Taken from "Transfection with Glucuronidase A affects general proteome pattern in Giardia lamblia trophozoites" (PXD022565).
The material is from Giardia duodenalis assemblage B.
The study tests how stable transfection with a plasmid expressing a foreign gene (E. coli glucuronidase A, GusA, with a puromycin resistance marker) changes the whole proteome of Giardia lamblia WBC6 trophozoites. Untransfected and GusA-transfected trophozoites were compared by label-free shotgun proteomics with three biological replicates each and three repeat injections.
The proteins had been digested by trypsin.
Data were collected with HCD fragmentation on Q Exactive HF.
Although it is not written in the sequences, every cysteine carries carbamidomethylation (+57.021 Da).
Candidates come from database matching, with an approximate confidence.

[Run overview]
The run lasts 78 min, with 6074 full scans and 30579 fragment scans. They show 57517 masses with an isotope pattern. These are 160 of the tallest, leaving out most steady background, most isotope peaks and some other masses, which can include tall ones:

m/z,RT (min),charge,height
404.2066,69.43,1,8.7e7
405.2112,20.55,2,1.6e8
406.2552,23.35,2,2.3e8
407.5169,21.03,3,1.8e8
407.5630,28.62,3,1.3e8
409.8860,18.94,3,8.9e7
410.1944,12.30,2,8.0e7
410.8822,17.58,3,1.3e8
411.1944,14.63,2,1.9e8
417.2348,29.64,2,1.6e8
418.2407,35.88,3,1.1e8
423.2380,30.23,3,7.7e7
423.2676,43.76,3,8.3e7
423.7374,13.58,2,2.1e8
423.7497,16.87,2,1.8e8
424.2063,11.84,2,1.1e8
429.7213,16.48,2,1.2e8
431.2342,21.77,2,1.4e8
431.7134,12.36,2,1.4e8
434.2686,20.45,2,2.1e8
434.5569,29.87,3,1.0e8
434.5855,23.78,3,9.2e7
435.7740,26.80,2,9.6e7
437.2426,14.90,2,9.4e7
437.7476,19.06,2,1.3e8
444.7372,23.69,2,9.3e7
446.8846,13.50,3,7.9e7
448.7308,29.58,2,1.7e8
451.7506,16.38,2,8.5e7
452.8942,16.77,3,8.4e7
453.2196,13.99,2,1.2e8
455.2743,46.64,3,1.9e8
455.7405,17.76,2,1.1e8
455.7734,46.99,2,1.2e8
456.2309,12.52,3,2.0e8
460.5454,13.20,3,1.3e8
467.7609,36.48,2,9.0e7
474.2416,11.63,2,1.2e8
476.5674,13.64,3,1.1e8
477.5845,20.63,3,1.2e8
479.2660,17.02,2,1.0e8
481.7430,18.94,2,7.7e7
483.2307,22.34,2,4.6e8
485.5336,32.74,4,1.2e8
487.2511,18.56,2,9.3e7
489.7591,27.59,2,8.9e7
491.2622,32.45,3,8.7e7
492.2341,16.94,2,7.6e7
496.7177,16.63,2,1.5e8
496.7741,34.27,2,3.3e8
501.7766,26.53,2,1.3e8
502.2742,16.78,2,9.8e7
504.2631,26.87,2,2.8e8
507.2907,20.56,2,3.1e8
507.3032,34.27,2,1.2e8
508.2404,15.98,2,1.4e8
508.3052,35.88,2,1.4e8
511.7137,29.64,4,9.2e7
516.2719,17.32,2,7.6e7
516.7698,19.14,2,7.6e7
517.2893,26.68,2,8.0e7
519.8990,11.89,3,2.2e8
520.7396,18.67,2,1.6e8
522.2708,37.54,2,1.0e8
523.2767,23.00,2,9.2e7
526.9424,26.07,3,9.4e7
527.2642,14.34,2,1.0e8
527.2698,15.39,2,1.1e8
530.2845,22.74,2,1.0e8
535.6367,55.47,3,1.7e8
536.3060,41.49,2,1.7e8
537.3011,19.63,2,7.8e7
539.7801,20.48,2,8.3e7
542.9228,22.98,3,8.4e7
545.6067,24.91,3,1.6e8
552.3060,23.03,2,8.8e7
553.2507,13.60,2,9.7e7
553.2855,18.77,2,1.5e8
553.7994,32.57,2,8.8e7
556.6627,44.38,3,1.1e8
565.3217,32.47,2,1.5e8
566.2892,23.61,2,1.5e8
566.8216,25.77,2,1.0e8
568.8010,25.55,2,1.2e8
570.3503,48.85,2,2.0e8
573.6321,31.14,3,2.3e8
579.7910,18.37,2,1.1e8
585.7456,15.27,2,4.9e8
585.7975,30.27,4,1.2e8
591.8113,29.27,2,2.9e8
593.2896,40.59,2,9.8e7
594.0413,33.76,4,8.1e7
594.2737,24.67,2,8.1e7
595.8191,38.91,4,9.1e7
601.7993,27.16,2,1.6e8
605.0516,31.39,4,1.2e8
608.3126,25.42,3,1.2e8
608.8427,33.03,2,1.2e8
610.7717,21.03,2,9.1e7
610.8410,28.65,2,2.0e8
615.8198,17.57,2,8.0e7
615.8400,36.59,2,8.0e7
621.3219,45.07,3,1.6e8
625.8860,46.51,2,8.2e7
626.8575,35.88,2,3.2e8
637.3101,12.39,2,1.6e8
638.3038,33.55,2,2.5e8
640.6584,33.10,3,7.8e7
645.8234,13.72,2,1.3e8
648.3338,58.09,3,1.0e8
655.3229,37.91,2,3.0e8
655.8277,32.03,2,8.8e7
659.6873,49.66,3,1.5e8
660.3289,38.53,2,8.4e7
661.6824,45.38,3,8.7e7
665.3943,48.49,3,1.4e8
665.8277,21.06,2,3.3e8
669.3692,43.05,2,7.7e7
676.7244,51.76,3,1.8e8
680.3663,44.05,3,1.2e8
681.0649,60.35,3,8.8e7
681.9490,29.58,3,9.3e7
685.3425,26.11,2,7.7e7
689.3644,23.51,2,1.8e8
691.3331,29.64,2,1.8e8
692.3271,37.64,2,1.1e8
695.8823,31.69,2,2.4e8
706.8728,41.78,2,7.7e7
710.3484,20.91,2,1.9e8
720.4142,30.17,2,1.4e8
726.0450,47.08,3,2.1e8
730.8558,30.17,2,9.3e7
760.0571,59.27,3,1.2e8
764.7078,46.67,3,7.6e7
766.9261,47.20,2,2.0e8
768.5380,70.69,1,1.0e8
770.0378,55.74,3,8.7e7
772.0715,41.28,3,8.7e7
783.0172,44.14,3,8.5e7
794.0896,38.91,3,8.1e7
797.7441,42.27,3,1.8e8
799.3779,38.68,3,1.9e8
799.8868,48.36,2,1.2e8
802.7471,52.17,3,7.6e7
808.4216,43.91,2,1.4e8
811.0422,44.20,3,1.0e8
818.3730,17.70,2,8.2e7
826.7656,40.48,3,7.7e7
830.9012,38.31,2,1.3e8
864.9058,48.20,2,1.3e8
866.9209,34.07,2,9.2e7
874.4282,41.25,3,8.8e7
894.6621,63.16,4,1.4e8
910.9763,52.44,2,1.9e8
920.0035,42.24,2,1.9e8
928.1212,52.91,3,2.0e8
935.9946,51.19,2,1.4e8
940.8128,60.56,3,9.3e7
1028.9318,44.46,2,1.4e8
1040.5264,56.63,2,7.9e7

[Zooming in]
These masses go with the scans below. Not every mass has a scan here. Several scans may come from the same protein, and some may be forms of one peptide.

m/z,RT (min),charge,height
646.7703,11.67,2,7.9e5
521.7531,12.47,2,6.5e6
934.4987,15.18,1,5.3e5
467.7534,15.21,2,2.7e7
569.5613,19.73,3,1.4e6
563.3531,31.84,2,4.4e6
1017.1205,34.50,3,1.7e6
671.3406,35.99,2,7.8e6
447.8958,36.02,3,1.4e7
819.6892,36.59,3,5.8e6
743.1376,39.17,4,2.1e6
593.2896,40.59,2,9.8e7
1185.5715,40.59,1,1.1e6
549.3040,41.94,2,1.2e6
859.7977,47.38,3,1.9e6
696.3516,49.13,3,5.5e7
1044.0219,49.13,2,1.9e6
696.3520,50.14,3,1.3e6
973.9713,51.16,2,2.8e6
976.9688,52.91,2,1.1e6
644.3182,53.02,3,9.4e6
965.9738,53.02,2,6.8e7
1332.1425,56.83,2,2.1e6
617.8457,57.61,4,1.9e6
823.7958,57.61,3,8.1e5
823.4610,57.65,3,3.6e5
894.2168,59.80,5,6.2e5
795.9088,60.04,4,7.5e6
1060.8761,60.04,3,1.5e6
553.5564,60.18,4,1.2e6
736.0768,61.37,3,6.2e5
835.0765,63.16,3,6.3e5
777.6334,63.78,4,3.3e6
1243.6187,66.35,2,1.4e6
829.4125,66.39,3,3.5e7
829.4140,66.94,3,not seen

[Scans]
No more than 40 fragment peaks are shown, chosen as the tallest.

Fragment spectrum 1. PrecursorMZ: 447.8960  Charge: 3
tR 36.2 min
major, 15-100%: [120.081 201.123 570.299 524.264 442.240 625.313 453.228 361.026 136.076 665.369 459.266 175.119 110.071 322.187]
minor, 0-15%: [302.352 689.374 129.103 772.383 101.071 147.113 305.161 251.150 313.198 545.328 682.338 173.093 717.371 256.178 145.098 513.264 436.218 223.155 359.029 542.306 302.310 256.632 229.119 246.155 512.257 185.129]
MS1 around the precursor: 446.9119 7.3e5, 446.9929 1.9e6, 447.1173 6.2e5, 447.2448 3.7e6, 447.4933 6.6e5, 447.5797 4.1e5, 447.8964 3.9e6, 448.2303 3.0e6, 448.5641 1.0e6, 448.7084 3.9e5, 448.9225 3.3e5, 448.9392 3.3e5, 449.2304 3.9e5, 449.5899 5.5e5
Ion assignments: y1 at 175.119; y2 at 322.187; y3 at 453.228; y4 at 524.264; y5 at 625.313; y6 at 772.383; b2 at 256.178; b3 at 313.198; b4 at 442.240; b5 at 570.299; b6 at 717.371; y2-17 at 305.161; b2-17^2 at 120.081; a5 at 542.306; a6 at 689.374; internal TA-28 at 145.098; internal TA at 173.093; imm(Q) at 101.071
ID: RVGEQFTAMFR (secure, 99%)
Source protein: Tubulin beta chain (QR46_4886, A0A132NM57)

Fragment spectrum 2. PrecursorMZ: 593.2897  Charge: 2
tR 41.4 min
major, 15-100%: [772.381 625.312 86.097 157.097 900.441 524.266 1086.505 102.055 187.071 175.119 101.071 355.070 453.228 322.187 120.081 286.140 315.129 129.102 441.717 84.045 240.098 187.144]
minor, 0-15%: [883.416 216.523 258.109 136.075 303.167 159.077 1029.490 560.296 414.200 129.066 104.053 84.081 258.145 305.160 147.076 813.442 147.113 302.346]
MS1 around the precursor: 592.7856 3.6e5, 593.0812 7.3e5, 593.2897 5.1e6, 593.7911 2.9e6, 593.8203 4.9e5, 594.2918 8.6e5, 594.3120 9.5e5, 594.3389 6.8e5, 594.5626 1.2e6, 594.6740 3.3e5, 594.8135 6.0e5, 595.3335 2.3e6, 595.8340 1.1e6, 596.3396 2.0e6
Against scan 1, this peptide measures about 156.10 Da lighter. Recurring here: scan 1's y1, y2, y3, y4, y5 and y6. Shifted by that mass: that scan's b3 to 157.097 (b2 here), b4 to 286.140 (b3 here), b5 to 414.200 (b4 here).
Ion assignments: y1 at 175.119; y2 at 322.187; y3 at 453.228; y4 at 524.266; y5 at 625.312; y6 at 772.381; y7 at 900.441; y8 at 1029.490; y9 at 1086.505; b2 at 157.097; b3 at 286.140; b4 at 414.200; y2-17 at 305.160; y7-17 at 883.416; y7-18^2 at 441.717; a2 at 129.102; a3 at 258.145; internal GE-28 at 159.077; internal GE at 187.071; internal EQ-18 at 240.098; internal EQ at 258.109; internal GEQ at 315.129; imm(E-18) at 84.045; imm(Q) at 101.071; imm(E) at 102.055; imm(M) at 104.053; imm(F) at 120.081
ID: VGEQFTAMFR (secure, 99%)
Source protein: Tubulin beta chain (QR46_4886, A0A132NM57)

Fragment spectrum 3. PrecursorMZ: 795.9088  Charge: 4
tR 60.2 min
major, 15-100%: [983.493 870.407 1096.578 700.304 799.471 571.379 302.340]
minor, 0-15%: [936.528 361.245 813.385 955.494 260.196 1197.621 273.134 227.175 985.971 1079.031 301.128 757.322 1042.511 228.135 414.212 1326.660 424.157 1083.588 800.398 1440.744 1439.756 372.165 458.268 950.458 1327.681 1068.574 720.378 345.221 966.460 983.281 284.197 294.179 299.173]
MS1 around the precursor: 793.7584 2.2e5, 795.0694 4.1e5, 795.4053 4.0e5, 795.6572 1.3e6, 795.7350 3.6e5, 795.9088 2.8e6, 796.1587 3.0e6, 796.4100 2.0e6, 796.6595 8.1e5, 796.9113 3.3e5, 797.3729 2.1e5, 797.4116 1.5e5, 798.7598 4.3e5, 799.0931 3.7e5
Ion assignments: y2 at 260.196; y3 at 361.245; y5 at 571.379; y7 at 799.471; y8 at 936.528; y9 at 1083.588; y10 at 1197.621; y11 at 1326.660; y12 at 1439.756; y12^2 at 720.378; y13^2 at 800.398; y15^2 at 950.458; y16^2 at 985.971; y17^2 at 1042.511; b3 at 414.212; b6 at 700.304; b7 at 813.385; b8 at 870.407; b9 at 983.493; b10 at 1096.578; b9-17 at 966.460; a9 at 955.494; a10 at 1068.574; internal LI at 227.175; internal YH-28 at 273.134; internal IGL at 284.197; internal YH at 301.128; internal ANW at 372.165; internal HGND at 424.157
ID: IYHGNDIGLILANWCLENFHNNPLTIK selected as M+1 (secure, 99%)

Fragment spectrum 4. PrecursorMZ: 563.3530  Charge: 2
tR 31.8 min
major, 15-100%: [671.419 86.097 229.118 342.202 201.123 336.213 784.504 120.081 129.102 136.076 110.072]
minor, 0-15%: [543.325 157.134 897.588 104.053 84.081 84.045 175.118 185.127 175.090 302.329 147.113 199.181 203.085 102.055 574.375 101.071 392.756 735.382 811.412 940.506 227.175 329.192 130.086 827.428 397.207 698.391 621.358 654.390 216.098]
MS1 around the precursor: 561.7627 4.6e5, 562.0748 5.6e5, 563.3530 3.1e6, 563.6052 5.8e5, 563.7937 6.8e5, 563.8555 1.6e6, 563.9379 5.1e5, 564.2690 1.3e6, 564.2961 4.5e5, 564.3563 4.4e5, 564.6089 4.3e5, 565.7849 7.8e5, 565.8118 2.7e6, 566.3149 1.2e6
Ion assignments: y1 at 147.113; y6 at 671.419; y6^2 at 336.213; y7 at 784.504; y7^2 at 392.756; y8 at 897.588; b2 at 229.118; b3 at 342.202; y1-18 at 129.102; y1-17 at 130.086; y6-17 at 654.390; a2 at 201.123; internal II-28 at 199.181; internal II at 227.175; imm(K-17) at 84.081; imm(L/I) at 86.097
ID: DIILPAVTRK (secure, 99%)

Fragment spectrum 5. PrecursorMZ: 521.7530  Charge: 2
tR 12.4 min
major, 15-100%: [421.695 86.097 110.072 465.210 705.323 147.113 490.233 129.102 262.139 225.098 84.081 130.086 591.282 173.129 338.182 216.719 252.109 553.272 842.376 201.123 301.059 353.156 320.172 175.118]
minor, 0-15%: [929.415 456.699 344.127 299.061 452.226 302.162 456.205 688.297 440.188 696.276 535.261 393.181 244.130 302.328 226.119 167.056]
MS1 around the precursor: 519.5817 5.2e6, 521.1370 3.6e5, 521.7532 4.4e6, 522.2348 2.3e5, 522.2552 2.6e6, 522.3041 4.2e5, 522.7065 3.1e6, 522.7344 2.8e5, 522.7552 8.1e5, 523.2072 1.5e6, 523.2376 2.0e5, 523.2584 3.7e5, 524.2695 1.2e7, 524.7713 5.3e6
Ion assignments: y1 at 147.113; y2 at 262.139; y3 at 393.181; y4 at 490.233; y5 at 591.282; y6 at 705.323; y7 at 842.376; y7^2 at 421.695; y8 at 929.415; y8^2 at 465.210; b2 at 201.123; b3 at 338.182; b4 at 452.226; b5 at 553.272; y1-18 at 129.102; y1-17 at 130.086; y2-18 at 244.130; y6-17 at 688.297; y8-18^2 at 456.205; y8-17^2 at 456.699; b3-18 at 320.172; b5-18 at 535.261; b8-17^2 at 440.188; a2 at 173.129; internal SH at 225.098; internal HN at 252.109; internal PMD at 344.127; internal HNT at 353.156; imm(K-17) at 84.081; imm(L/I) at 86.097; imm(H) at 110.072
ID: ISHNTPMDK (secure, 99%)

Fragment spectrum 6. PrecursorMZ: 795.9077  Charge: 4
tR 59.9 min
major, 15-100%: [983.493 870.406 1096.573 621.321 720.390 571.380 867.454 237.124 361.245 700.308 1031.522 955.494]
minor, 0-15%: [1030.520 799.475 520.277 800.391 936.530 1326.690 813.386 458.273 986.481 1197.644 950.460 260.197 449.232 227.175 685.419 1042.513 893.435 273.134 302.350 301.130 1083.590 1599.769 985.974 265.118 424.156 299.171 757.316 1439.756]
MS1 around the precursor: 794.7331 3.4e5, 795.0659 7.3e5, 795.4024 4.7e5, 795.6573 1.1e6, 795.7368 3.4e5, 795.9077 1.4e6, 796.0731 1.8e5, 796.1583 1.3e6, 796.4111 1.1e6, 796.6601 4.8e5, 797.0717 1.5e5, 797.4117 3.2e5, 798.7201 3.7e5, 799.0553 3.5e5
Ion assignments: y2 at 260.197; y3 at 361.245; y5 at 571.380; y6 at 685.419; y7 at 799.475; y8 at 936.530; y9 at 1083.590; y10 at 1197.644; y11 at 1326.690; y12 at 1439.756; y12^2 at 720.390; y13 at 1599.769; y13^2 at 800.391; y14^2 at 893.435; y15^2 at 950.460; y16^2 at 985.974; y17^2 at 1042.513; b6 at 700.308; b7 at 813.386; b8 at 870.406; b9 at 983.493; b10 at 1096.573; a9 at 955.494; internal LI at 227.175; internal YH-28 at 273.134; internal LAN at 299.171; internal YH at 301.130; internal HGND at 424.156; y16^2 M+1 at 986.481
ID: IYHGNDIGLILANWCLENFHNNPLTIK selected as M+1 (secure, 99%)

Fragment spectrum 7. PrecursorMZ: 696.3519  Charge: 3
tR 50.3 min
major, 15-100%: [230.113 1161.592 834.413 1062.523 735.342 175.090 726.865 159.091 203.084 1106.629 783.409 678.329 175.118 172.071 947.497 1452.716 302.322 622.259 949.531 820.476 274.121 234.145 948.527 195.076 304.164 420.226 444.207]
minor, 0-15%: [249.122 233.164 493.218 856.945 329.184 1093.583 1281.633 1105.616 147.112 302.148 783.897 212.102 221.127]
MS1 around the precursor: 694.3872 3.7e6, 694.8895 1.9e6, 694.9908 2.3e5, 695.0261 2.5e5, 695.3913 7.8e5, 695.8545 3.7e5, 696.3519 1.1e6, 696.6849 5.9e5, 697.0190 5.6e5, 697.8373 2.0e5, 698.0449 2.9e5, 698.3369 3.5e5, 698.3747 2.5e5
Ion assignments: y1 at 175.118; y6 at 820.476; y8 at 1093.583; y12 at 1452.716; y12^2 at 726.865; y13^2 at 783.409; y14^2 at 856.945; b2 at 203.084; b3 at 274.121; a2 at 175.090
ID: MAATFIGNSTCIQELFKR (probable, 90%)
Source protein: Tubulin beta chain (QR46_4886, A0A132NM57)

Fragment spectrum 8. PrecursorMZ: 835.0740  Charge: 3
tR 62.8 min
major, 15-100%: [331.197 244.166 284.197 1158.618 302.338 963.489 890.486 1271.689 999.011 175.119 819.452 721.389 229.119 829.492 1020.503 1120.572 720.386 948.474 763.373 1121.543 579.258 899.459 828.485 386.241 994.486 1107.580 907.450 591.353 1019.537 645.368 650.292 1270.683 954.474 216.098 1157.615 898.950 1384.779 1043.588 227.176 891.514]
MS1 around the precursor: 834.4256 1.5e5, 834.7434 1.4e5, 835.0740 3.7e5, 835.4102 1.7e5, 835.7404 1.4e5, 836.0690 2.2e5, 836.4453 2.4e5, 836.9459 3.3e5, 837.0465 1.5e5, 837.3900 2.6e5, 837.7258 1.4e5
Ion assignments: y2 at 244.166; y6 at 645.368; y8 at 907.450; y9 at 994.486; y10 at 1107.580; y16^2 at 898.950; y17^2 at 948.474; b20-17^2 at 1121.543; y16^2 M+1 at 899.459
ID: YSQDLVDLINSM[Oxidation]LSFDSSARPK selected as M+1 (favoured, 65%) or YSQ[Deamidated]DLVDLINSM[Oxidation]LSFDSSARPK (outside chance, 25%)
Deamidation and a 13C precursor both add about 1 Da.

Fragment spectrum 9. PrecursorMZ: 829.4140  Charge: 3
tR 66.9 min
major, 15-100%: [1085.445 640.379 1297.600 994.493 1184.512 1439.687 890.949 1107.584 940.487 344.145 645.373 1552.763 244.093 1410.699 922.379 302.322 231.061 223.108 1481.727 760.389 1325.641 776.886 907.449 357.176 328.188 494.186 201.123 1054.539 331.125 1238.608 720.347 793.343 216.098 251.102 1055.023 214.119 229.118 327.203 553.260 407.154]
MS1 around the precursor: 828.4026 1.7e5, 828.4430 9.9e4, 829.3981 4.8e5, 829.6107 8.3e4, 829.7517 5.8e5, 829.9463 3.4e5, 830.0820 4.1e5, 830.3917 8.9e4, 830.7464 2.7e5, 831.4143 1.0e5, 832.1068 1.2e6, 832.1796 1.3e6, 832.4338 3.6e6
Ion assignments: y6 at 645.373; y7 at 760.389; y8 at 907.449; y9 at 994.493; y10 at 1107.584; y11 at 1238.608; y12 at 1325.641; y13 at 1439.687; y13^2 at 720.347; y14 at 1552.763; y14^2 at 776.886; y16^2 at 890.949; y17^2 at 940.487; y19^2 at 1054.539; b2 at 251.102; b4 at 494.186; a2 at 223.108; internal LS at 201.123; internal SQ at 216.098; internal DL at 229.118; internal QD at 244.093; internal DLV at 328.188; internal SQD at 331.125; internal QDL at 357.176
ID: YSQDLVDLINSMLSFDSSARPK (secure, 99%)

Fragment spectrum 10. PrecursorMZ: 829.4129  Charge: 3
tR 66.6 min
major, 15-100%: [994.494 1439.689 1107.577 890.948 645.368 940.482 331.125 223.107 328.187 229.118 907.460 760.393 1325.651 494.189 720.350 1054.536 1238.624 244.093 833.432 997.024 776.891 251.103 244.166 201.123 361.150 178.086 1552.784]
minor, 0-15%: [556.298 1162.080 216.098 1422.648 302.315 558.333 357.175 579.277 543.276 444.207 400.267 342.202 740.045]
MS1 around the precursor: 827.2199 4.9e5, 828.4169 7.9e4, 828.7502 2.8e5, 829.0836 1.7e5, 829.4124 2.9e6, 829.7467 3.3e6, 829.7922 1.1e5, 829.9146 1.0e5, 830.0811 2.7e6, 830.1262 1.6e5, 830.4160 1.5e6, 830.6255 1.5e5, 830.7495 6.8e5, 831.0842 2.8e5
The same precursor as scan 9 and at about the same time. Recurring here: that scan's y12, y13, y13^2, y14, y14^2, y16^2, y17^2 and y19^2.
Ion assignments: y2 at 244.166; y3 at 400.267; y5 at 558.333; y6 at 645.368; y7 at 760.393; y8 at 907.460; y9 at 994.494; y10 at 1107.577; y11 at 1238.624; y12 at 1325.651; y13 at 1439.689; y13^2 at 720.350; y14 at 1552.784; y14^2 at 776.891; y15^2 at 833.432; y16^2 at 890.948; y17^2 at 940.482; y18^2 at 997.024; y19^2 at 1054.536; y21^2 at 1162.080; b2 at 251.103; b4 at 494.189; b3-18 at 361.150; a2 at 223.107; internal LS at 201.123; internal SQ at 216.098; internal DL at 229.118; internal QD at 244.093; internal DLV at 328.187; internal SQD at 331.125; internal DLI at 342.202; internal QDL at 357.175; internal SQDL at 444.207
ID: YSQDLVDLINSMLSFDSSARPK (secure, 99%)

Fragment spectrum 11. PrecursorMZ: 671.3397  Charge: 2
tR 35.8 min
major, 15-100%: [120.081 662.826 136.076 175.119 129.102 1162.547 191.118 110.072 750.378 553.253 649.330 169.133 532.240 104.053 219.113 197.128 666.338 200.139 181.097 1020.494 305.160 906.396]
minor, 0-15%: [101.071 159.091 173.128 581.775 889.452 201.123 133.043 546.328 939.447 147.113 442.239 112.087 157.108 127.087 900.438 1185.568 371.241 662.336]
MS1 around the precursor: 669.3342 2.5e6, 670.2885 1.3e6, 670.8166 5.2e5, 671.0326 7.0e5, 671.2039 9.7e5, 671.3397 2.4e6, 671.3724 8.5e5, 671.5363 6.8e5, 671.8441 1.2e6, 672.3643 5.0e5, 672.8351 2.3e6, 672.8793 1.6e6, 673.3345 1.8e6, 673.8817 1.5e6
Relative to scan 2, the neutral mass is about 156.10 Da heavier. The peaks in common include scan 2's y1 and y7. Moved by the same mass: that scan's b3 to 442.239 (b4 here), y8 to 1185.568 (y10 here).
Ion assignments: y1 at 175.119; y7 at 900.438; y10 at 1185.568; b4 at 442.239; b8 at 889.452; b9 at 1020.494; y1-18 at 157.108; y2-17 at 305.160; parent-18^2 at 662.336; parent-17^2 at 662.826; imm(Q) at 101.071; imm(M) at 104.053; imm(R-17) at 112.087; imm(F) at 120.081
ID: RVGEQFTAMFR (secure, 99%)
Source protein: Tubulin beta chain (QR46_4886, A0A132NM57)

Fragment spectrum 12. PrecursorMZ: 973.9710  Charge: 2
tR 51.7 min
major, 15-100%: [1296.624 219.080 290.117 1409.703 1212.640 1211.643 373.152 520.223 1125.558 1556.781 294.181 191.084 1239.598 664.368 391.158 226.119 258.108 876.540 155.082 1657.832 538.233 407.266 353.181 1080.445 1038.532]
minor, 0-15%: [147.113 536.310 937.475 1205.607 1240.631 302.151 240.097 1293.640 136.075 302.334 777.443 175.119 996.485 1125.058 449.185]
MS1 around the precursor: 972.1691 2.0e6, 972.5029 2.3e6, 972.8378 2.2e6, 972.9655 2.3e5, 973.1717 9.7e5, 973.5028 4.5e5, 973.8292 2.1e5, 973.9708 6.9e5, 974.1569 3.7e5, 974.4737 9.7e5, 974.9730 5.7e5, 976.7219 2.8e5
Ion assignments: y1 at 147.113; y2 at 294.181; y3 at 407.266; y4 at 536.310; y5 at 664.368; y6 at 777.443; y7 at 937.475; y8 at 1038.532; y9 at 1125.558; y10 at 1239.598; y11 at 1296.624; y12 at 1409.703; y13 at 1556.781; y14 at 1657.832; b2 at 219.080; b3 at 290.117; b4 at 391.158; b5 at 538.233; b2-64 at 155.082; b3-64 at 226.119; b4-18 at 373.152; b5-18 at 520.223; a2 at 191.084; internal QE-18 at 240.097; internal QE at 258.108
ID: M[Oxidation]AATFIGNSTCIQELFK (secure, 99%)
Source protein: Tubulin beta chain (QR46_4886, A0A132NM57)

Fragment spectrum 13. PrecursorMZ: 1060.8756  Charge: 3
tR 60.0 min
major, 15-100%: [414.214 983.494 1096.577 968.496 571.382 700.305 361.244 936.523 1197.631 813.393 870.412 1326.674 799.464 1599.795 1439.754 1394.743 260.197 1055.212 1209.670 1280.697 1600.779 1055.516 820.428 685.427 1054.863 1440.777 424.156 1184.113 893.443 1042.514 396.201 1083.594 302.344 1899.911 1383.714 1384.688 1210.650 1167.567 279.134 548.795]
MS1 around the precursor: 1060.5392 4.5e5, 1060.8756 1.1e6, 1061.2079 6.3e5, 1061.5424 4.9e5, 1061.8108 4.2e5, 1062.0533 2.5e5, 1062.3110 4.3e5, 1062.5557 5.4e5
Ion assignments: y2 at 260.197; y3 at 361.244; y5 at 571.382; y6 at 685.427; y7 at 799.464; y8 at 936.523; y9 at 1083.594; y10 at 1197.631; y11 at 1326.674; y12 at 1439.754; y13 at 1599.795; y14^2 at 893.443; y15 at 1899.911; y17^2 at 1042.514; y20^2 at 1184.113; y24^2 at 1383.714; y25^3 at 968.496; b3 at 414.214; b6 at 700.305; b7 at 813.393; b8 at 870.412; b9 at 983.494; b10 at 1096.577; b10^2 at 548.795; b11 at 1209.670; b12 at 1280.697; b13 at 1394.743; b3-18 at 396.201; parent-17^3 at 1054.863; internal HGND at 424.156
ID: IYHGNDIGLILANWCLENFHNNPLTIK selected as M+1 (secure, 99%)

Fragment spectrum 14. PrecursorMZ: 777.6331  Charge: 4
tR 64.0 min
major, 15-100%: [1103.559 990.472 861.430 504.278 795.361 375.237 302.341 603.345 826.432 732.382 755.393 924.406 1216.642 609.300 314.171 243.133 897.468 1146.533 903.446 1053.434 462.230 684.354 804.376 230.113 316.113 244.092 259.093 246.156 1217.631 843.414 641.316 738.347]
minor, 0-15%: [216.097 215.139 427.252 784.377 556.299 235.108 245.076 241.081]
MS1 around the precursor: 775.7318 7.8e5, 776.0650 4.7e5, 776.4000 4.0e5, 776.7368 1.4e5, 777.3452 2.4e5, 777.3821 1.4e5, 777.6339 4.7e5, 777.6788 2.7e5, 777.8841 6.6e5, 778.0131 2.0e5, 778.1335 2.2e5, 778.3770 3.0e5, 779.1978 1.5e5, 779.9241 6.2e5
Ion assignments: nothing assigned
ID: no peptide assigned

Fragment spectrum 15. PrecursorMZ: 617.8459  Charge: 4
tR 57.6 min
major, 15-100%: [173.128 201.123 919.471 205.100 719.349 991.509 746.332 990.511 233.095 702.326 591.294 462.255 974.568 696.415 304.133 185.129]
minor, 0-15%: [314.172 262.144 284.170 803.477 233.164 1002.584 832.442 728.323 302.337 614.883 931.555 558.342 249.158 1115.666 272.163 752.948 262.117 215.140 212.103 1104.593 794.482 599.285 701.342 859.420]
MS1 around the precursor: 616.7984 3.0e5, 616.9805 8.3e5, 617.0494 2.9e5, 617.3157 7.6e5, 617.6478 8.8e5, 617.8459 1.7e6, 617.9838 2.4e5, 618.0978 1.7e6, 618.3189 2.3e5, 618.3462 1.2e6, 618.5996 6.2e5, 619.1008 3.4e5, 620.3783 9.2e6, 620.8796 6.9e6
Ion assignments: y2 at 284.170; y7 at 794.482; y8 at 931.555; y9 at 1002.584; y10 at 1115.666; y10^2 at 558.342; y11^2 at 614.883; y12^2 at 696.415; y13^2 at 752.948; y14^2 at 803.477; b2 at 201.123; b3 at 272.163; a2 at 173.128
ID: SLASAQSAFTLYILAHQVAVLHK (secure, 99%)

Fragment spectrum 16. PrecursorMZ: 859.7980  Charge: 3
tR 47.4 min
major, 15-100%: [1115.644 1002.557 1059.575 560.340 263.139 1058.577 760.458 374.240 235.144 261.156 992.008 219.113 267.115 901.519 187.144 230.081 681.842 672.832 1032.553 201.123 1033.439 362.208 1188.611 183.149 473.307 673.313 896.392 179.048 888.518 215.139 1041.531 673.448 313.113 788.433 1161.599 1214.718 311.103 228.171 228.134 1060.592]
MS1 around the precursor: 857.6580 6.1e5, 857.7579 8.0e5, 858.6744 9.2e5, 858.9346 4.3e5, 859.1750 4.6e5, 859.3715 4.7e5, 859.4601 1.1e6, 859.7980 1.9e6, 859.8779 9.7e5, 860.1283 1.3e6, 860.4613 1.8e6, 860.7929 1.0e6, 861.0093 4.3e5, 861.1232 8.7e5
Ion assignments: y2 at 261.156; y3 at 374.240; y4 at 473.307; y5 at 560.340; y7 at 760.458; y8 at 888.518; y9 at 1002.557; y10 at 1115.644; y11 at 1214.718; b2 at 263.139; b3 at 362.208; b7 at 788.433; b8 at 901.519; b9 at 1032.553; b10 at 1161.599; b12^2 at 681.842; b12-18^2 at 672.832; a2 at 235.144; internal SI at 201.123; internal NL at 228.134; internal VK at 228.171
ID: VYVKPSNLMENSVINQSISVLNK selected as M+1 (secure, 99%)

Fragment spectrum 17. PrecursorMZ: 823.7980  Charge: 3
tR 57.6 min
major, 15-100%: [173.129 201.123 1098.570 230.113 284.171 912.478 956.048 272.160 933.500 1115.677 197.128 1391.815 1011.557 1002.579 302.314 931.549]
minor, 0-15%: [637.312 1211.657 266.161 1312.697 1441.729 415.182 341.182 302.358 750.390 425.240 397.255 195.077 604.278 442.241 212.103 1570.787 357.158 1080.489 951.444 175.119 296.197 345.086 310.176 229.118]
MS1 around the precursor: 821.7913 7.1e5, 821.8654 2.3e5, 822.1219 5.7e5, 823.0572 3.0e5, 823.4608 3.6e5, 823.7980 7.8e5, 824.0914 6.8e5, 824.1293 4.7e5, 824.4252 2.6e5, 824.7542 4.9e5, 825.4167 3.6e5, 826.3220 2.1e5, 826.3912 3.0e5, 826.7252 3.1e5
Ion assignments: y2 at 284.171; y3 at 397.255; y8 at 931.549; y9 at 1002.579; y10 at 1115.677; y12 at 1391.815; y17^2 at 956.048; b2 at 201.123; b3 at 272.160; y2-18 at 266.161; y18-17^2 at 1011.557; b4-18 at 341.182; a2 at 173.129; internal ASA-18 at 212.103; internal ASA at 230.113
ID: SLASAQSAFTLYILAHQVAVLHK selected as M+1 (probable, 90%)

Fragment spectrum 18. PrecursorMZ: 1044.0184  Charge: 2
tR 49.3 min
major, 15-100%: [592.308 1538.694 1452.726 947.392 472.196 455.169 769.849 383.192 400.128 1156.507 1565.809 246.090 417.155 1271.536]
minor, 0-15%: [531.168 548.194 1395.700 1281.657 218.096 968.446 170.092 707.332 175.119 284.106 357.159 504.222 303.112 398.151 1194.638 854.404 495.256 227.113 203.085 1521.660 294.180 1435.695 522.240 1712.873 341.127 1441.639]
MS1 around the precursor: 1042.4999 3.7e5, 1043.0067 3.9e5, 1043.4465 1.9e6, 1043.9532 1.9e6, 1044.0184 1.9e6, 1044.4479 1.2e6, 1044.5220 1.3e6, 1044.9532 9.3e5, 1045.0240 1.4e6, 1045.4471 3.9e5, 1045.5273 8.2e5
The same neutral mass as scan 7, at another charge. Recurring here: that scan's b2, y1 and y12.
Ion assignments: y1 at 175.119; y9 at 1194.638; y10 at 1281.657; y11 at 1395.700; y12 at 1452.726; y13 at 1565.809; y14 at 1712.873; b2 at 203.085; b5 at 522.240; y12-17 at 1435.695; b4-18 at 357.159; b5-18 at 504.222
ID: MAATFIGNSTCIQELFKR (probable, 90%)
Source protein: Tubulin beta chain (QR46_4886, A0A132NM57)
Probable second peptide in the scan: NMGGGMPGLDGMNFDPSNFK [z=2] - b2 at 246.090; y2 at 294.180; b3 at 303.112; b5 at 417.155; y4 at 495.256; b6 at 548.194; y5 at 592.308; y6 at 707.332; y7 at 854.404; y8 at 968.446; y10 at 1156.507; y11 at 1271.536; y13 at 1441.639; y14 at 1538.694

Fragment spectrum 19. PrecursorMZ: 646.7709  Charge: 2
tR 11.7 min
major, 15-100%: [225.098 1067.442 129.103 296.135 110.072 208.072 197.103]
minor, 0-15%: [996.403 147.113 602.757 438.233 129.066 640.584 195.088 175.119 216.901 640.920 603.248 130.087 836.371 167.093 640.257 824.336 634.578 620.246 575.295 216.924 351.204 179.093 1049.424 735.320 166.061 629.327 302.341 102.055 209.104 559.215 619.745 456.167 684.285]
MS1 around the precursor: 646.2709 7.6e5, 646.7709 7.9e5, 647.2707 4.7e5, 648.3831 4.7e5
Ion assignments: y1 at 147.113; y3 at 351.204; y4 at 438.233; y5 at 575.295; y6 at 735.320; y7 at 836.371; y8 at 996.403; y9 at 1067.442; y10^2 at 602.757; b2 at 225.098; b3 at 296.135; b4 at 456.167; y1-18 at 129.103; y1-17 at 130.087; y9-18 at 1049.424; a2 at 197.103; internal HA at 209.104; imm(H) at 110.072
ID: SHACTCHSGFK selected as M+1 (secure, 99%)

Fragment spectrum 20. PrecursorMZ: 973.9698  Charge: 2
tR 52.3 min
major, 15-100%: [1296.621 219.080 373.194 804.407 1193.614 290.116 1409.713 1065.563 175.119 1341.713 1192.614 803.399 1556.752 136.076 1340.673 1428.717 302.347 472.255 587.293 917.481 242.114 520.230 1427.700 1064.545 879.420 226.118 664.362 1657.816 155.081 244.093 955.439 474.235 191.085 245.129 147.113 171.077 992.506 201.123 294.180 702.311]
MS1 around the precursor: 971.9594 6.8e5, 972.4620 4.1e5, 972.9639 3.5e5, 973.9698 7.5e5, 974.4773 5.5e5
Same precursor as scan 12. The peaks in common include scan 12's b3, y1, y2, y5, y11, y12, y13 and y14.
Ion assignments: y1 at 147.113; y2 at 294.180; y5 at 664.362; y11 at 1296.621; y12 at 1409.713; y13 at 1556.752; y14 at 1657.816; b2 at 219.080; b3 at 290.116; b2-64 at 155.081; b3-64 at 226.118; b5-64 at 474.235; b5-18 at 520.230; a2 at 191.085
ID: M[Oxidation]AATFIGNSTCIQELFK (secure, 99%)
Source protein: Tubulin beta chain (QR46_4886, A0A132NM57)

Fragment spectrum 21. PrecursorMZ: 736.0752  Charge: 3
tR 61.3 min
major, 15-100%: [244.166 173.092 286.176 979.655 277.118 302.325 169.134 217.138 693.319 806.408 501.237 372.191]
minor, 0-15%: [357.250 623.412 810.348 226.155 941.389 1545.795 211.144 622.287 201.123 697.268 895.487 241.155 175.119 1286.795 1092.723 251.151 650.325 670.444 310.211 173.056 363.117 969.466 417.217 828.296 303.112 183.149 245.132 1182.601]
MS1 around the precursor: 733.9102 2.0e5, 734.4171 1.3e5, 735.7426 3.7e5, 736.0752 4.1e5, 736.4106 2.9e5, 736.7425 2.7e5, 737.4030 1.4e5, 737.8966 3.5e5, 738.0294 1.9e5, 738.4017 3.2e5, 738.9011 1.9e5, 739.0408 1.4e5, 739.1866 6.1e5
Ion assignments: y2 at 244.166; y3 at 357.250; y6 at 670.444; y9 at 979.655; b2 at 173.092; b3 at 286.176; b4 at 417.217; y2-18 at 226.155; internal LP-28 at 183.149; internal SL at 201.123; internal LP at 211.144; internal LM-28 at 217.138; internal LM at 245.132; internal HL at 251.151; internal CAA at 303.112; internal PLV at 310.211; internal MCA at 363.117; internal PLVSLL at 623.412
ID: TALMCAAEAGHLPLVSLLLPK selected as M+1 (probable, 90%)

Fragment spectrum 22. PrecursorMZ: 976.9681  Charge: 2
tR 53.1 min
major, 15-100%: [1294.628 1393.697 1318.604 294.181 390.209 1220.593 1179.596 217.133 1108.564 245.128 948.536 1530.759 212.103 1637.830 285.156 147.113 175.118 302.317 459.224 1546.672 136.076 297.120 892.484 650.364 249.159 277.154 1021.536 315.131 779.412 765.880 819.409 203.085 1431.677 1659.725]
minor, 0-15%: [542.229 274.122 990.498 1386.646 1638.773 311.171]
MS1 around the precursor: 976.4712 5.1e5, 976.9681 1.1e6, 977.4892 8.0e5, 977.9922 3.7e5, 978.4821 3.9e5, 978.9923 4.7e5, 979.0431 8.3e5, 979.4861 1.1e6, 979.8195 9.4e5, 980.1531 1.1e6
Ion assignments: y1 at 175.118; y3 at 390.209; y5 at 650.364; y6 at 779.412; y7 at 892.484; y8 at 1021.536; y9 at 1108.564; y10 at 1179.596; y11 at 1294.628; y12 at 1393.697; y14 at 1637.830; y14^2 at 819.409; b3 at 315.131; b3-18 at 297.120; b5-17 at 542.229; internal NP at 212.103; internal PF-28 at 217.133; internal PF at 245.128; internal PFVD at 459.224
ID: EANPFVDASELEFLSQR selected as M+1 (probable, 90%)

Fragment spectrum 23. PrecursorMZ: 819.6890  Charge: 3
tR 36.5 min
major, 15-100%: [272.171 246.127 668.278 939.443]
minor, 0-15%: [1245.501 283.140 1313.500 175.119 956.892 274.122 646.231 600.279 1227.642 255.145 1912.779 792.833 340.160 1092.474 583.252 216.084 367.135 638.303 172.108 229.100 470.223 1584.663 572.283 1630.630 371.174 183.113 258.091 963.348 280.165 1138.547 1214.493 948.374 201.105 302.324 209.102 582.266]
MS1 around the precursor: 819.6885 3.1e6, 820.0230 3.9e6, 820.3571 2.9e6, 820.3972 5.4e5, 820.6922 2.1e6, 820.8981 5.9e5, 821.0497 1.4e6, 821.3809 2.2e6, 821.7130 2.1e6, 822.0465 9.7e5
Ion assignments: y1 at 175.119; y2 at 272.171; y5 at 638.303; y8 at 939.443; y8^2 at 470.223; y10 at 1214.493; y13 at 1584.663; y13^2 at 792.833; y19^2 at 1092.474; b2 at 274.122; b3 at 371.174; y2-17 at 255.145; a2 at 246.127; internal PC at 258.091; internal PGQ at 283.140; internal PGQG at 340.160; internal HND at 367.135; internal PGQGPY at 600.279; internal PCICD at 646.231; internal PGFHND at 668.278
ID: CLPGQGPYPCICDPGFHNDPR (probable, 90%)

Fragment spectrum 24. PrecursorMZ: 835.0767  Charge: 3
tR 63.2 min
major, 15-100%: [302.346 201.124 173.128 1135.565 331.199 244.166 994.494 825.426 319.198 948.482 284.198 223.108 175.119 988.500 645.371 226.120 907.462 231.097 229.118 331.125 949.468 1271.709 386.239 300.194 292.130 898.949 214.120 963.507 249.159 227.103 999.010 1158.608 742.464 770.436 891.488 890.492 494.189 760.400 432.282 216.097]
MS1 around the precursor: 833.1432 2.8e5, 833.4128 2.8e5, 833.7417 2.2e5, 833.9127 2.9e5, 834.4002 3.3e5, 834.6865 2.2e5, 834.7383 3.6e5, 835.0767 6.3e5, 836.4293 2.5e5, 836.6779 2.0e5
Ion assignments: y2 at 244.166; y6 at 645.371; y7 at 760.400; y8 at 907.462; y9 at 994.494; y16^2 at 898.949; y17^2 at 948.482; b4 at 494.189; a2 at 223.108; internal SQD at 331.125
ID: YSQDLVDLINSM[Oxidation]LSFDSSARPK selected as M+1 (probable, 90%)

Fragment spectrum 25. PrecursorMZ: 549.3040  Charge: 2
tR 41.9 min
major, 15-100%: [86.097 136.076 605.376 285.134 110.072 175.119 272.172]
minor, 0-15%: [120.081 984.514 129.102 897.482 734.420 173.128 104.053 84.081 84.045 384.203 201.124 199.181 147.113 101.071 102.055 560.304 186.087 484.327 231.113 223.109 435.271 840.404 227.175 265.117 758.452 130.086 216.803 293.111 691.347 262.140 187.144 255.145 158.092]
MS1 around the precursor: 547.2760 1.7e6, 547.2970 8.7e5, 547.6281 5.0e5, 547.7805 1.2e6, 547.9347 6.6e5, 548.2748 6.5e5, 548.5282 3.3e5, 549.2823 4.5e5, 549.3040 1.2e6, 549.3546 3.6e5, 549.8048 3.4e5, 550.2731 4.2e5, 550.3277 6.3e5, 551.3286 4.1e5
Ion assignments: y1 at 175.119; y3 at 435.271; y5 at 605.376; y6 at 734.420; y7 at 897.482; y8 at 984.514; b2 at 201.124; y1-17 at 158.092; a2 at 173.128; internal II-28 at 199.181; internal II at 227.175; internal YE-28 at 265.117; internal YE at 293.111; imm(E-18) at 84.045; imm(L/I) at 86.097; imm(E) at 102.055; imm(F) at 120.081; imm(Y) at 136.076
ID: ISYEGIIFR (secure, 99%)

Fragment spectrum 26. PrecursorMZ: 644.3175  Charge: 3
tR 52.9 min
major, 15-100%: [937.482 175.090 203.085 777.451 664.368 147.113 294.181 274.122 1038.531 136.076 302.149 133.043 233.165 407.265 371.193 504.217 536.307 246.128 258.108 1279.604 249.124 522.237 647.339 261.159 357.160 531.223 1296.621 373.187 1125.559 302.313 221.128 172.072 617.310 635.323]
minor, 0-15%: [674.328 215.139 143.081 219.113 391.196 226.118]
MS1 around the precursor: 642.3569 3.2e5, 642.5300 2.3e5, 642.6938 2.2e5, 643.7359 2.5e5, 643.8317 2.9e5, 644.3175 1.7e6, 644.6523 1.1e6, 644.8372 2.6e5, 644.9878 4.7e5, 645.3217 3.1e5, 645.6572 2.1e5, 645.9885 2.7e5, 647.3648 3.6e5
Relative to scan 20, the neutral mass is about 15.99 Da lighter. Shared peaks include that scan's y1, y2, y5 and y11. Moved by the same mass: that scan's b2 to 203.085, b3 to 274.122.
Ion assignments: y1 at 147.113; y2 at 294.181; y3 at 407.265; y4 at 536.307; y5 at 664.368; y6 at 777.451; y7 at 937.482; y8 at 1038.531; y9 at 1125.559; y11 at 1296.621; b2 at 203.085; b3 at 274.122; b5 at 522.237; b6 at 635.323; y5-17 at 647.339; y11-17 at 1279.604; b4-18 at 357.160; b6-18 at 617.310; b7-18 at 674.328; a2 at 175.090; a3 at 246.128; internal AA at 143.081; internal GN at 172.072; internal TF-28 at 221.128; internal FI-28 at 233.165; internal TF at 249.124; internal QE at 258.108; internal FI at 261.159; internal IQE at 371.193; internal AATF at 391.196; internal CIQE at 531.223; imm(C(cam)) at 133.043
ID: MAATFIGNSTCIQELFK (secure, 99%)
Source protein: Tubulin beta chain (QR46_4886, A0A132NM57)

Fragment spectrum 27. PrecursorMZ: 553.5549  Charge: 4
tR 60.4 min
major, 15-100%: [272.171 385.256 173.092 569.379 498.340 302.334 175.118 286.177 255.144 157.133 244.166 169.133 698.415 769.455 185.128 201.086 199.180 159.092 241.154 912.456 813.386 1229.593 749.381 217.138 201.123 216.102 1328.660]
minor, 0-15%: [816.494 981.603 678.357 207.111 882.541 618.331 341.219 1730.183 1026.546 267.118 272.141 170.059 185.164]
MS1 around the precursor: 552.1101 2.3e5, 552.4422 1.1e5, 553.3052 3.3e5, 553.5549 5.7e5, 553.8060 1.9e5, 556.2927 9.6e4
Ion assignments: nothing assigned
ID: unknown

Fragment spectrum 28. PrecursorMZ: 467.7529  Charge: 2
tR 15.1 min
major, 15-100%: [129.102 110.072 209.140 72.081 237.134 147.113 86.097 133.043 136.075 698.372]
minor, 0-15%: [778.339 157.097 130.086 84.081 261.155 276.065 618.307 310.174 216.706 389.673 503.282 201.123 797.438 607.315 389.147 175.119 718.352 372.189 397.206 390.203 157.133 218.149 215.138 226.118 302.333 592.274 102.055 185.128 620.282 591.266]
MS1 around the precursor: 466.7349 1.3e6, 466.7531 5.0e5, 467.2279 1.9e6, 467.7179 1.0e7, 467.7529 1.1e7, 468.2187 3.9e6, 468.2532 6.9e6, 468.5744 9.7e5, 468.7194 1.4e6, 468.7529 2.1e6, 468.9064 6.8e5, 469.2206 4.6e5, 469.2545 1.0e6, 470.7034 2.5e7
Ion assignments: y1 at 147.113; y2 at 310.174; y3 at 397.206; y6 at 698.372; y7 at 797.438; b2 at 237.134; y1-18 at 129.102; y1-17 at 130.086; b6-18 at 607.315; a2 at 209.140; internal LS at 201.123; internal TL at 215.138; imm(V) at 72.081; imm(K-17) at 84.081; imm(L/I) at 86.097; imm(H) at 110.072; imm(Y) at 136.075
ID: HVSTLSYK (secure, 99%)

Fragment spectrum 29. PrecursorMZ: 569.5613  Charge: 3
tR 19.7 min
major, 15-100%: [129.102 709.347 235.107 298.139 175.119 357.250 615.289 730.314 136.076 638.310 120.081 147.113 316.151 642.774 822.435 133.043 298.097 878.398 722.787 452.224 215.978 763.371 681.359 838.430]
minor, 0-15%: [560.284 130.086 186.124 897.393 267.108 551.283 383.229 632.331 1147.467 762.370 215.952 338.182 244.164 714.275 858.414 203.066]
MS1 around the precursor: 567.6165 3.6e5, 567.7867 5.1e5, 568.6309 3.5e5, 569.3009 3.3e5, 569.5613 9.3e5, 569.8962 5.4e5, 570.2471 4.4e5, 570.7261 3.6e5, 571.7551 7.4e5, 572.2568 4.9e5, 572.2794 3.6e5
Ion assignments: y1 at 175.119; y2 at 338.182; y3 at 452.224; y4 at 615.289; y5 at 730.314; y6 at 858.414; y9^2 at 642.774; y10^2 at 722.787; y10-17^2 at 714.275; a2 at 235.107; imm(F) at 120.081; imm(C(cam)) at 133.043; imm(Y) at 136.076
ID: DFCHECKDYNYR (secure, 99%)
Probable second peptide in the scan: DSLIASSSTTR [z=2] - b2 at 203.066; b3 at 316.151; y6 at 638.310; y7 at 709.347; y8 at 822.435

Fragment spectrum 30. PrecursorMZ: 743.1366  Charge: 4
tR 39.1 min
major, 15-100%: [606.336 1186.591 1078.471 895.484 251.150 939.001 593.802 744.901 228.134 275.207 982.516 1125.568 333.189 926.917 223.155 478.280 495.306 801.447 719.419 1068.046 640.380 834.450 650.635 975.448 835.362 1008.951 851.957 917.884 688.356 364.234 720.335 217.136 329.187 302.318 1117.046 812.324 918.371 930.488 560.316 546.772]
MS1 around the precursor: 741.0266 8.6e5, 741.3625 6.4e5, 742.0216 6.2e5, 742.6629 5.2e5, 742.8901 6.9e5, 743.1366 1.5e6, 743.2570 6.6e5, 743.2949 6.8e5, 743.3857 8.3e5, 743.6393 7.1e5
Ion assignments: y2 at 275.207; y5 at 640.380; y11^2 at 688.356; y12^2 at 744.901; y13^2 at 801.447; y14^2 at 851.957; y15^2 at 895.484; y16^2 at 939.001; y17^2 at 982.516; y19^2 at 1068.046; y20^2 at 1125.568; b2 at 251.150; b3 at 364.234; b4 at 478.280; b5 at 606.336; b6 at 719.419; b7 at 834.450; b10^2 at 546.772; y16-17^2 at 930.488; y20-17^2 at 1117.046; a2 at 223.155; internal LN at 228.134
ID: HILNQLDGNSSSTLIYRPFGDLHDKK selected as M+1 (secure, 99%)

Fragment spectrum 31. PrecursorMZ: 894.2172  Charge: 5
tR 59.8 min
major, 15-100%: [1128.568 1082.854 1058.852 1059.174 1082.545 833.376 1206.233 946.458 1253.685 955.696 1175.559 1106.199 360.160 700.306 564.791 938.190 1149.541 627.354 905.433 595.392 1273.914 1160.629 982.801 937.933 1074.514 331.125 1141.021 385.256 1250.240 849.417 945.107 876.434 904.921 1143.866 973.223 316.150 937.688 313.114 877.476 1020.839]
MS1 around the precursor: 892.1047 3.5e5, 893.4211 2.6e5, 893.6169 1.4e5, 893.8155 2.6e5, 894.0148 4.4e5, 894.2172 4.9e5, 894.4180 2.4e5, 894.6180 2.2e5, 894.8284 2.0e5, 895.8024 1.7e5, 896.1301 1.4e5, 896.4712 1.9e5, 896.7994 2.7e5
Ion assignments: y7 at 833.376; y8 at 946.458; y9 at 1074.514; y10 at 1175.559; y24^3 at 945.107; y25^3 at 982.801; y27^3 at 1058.852; y29^3 at 1106.199; y32^3 at 1206.233; b3 at 360.160; internal DNT-18 at 313.114; internal DNT at 331.125
ID: MLDNTAAMGDQAADLLSNIREHEQMSADFLTQLNEGDRDK selected as M+3 (favoured, 75%) or MLDNTAAMGDQAADLLSN[Deamidated]IREHEQMSADFLTQLNEGDRDK selected as M+2 (outside chance, 5%) or MLDN[Deamidated]TAAMGDQAADLLSNIREHEQMSADFLTQLNEGDRDK selected as M+2 (outside chance, 5%) or something unlisted (outside chance, 15%)
Deamidation and a 13C precursor both add about 1 Da.

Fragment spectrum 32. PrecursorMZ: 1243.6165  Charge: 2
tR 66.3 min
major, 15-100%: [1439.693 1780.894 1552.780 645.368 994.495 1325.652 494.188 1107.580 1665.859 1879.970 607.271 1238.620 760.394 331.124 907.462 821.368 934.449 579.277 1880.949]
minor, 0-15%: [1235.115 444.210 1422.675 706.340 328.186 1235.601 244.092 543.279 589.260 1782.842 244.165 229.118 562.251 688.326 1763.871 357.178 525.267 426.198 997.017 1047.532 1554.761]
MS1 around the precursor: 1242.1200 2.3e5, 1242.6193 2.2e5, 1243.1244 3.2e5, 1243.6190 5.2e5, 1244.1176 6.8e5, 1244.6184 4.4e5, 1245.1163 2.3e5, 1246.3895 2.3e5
Same neutral mass as scan 10, in a different charge state and at about the same time. The peaks in common include that scan's y8, y9, y10, y11, y12, y13, y14 and y18^2.
Ion assignments: y2 at 244.165; y6 at 645.368; y7 at 760.394; y8 at 907.462; y9 at 994.495; y10 at 1107.580; y11 at 1238.620; y12 at 1325.652; y13 at 1439.693; y14 at 1552.780; y15 at 1665.859; y16 at 1780.894; y17 at 1879.970; y18^2 at 997.017; b4 at 494.188; b5 at 607.271; b6 at 706.340; b7 at 821.368; b8 at 934.449; b9 at 1047.532; y13-17 at 1422.675; y16-17 at 1763.871; b5-18 at 589.260; b6-18 at 688.326; a5 at 579.277; internal DL at 229.118; internal QD at 244.092; internal DLV at 328.186; internal SQD at 331.124; internal QDL at 357.178; internal SQDL at 444.210
ID: YSQDLVDLINSMLSFDSSARPK (secure, 99%)

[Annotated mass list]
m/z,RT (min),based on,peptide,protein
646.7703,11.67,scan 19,SHACTCHSGFK selected as M+1,-
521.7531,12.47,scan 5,ISHNTPMDK,-
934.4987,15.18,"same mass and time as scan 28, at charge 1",HVSTLSYK,-
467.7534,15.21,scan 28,HVSTLSYK,-
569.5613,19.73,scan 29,DFCHECKDYNYR,-
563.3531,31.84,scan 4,DIILPAVTRK,-
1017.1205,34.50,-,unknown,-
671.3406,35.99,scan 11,RVGEQFTAMFR,Tubulin beta chain (A0A132NM57)
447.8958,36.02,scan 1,RVGEQFTAMFR,Tubulin beta chain (A0A132NM57)
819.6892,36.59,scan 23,CLPGQGPYPCICDPGFHNDPR,-
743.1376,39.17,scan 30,HILNQLDGNSSSTLIYRPFGDLHDKK selected as M+1,-
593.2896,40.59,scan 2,VGEQFTAMFR,Tubulin beta chain (A0A132NM57)
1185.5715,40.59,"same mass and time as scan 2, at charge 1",VGEQFTAMFR,Tubulin beta chain (A0A132NM57)
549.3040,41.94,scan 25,ISYEGIIFR,-
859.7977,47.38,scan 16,VYVKPSNLMENSVINQSISVLNK selected as M+1,-
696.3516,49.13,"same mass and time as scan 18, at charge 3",MAATFIGNSTCIQELFKR,Tubulin beta chain (A0A132NM57)
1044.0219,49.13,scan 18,MAATFIGNSTCIQELFKR,Tubulin beta chain (A0A132NM57)
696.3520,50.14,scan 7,MAATFIGNSTCIQELFKR,Tubulin beta chain (A0A132NM57)
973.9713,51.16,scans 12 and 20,M[Oxidation]AATFIGNSTCIQELFK,Tubulin beta chain (A0A132NM57)
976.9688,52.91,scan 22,EANPFVDASELEFLSQR selected as M+1,-
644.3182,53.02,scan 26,MAATFIGNSTCIQELFK,Tubulin beta chain (A0A132NM57)
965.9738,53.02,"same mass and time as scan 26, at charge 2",MAATFIGNSTCIQELFK,Tubulin beta chain (A0A132NM57)
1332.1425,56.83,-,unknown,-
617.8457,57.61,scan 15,SLASAQSAFTLYILAHQVAVLHK,-
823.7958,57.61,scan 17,SLASAQSAFTLYILAHQVAVLHK selected as M+1,-
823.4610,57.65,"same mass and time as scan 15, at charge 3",SLASAQSAFTLYILAHQVAVLHK,-
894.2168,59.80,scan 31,MLDNTAAMGDQAADLLSNIREHEQMSADFLTQLNEGDRDK selected as M+3 (uncertain),-
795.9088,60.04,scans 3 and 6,IYHGNDIGLILANWCLENFHNNPLTIK selected as M+1,-
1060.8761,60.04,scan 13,IYHGNDIGLILANWCLENFHNNPLTIK selected as M+1,-
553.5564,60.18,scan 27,unknown,-
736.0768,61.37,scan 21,TALMCAAEAGHLPLVSLLLPK selected as M+1,-
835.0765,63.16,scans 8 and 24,YSQDLVDLINSM[Oxidation]LSFDSSARPK selected as M+1,-
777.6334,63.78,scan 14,unknown,-
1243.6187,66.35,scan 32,YSQDLVDLINSMLSFDSSARPK,-
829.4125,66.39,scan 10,YSQDLVDLINSMLSFDSSARPK,-
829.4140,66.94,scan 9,YSQDLVDLINSMLSFDSSARPK,-

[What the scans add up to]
- Scans 1, 2, 7, 11, 12, 18, 20 and 26: 4 peptides of Tubulin beta chain (QR46_4886, A0A132NM57). These scans cover residues 363-390 of its 447 residues.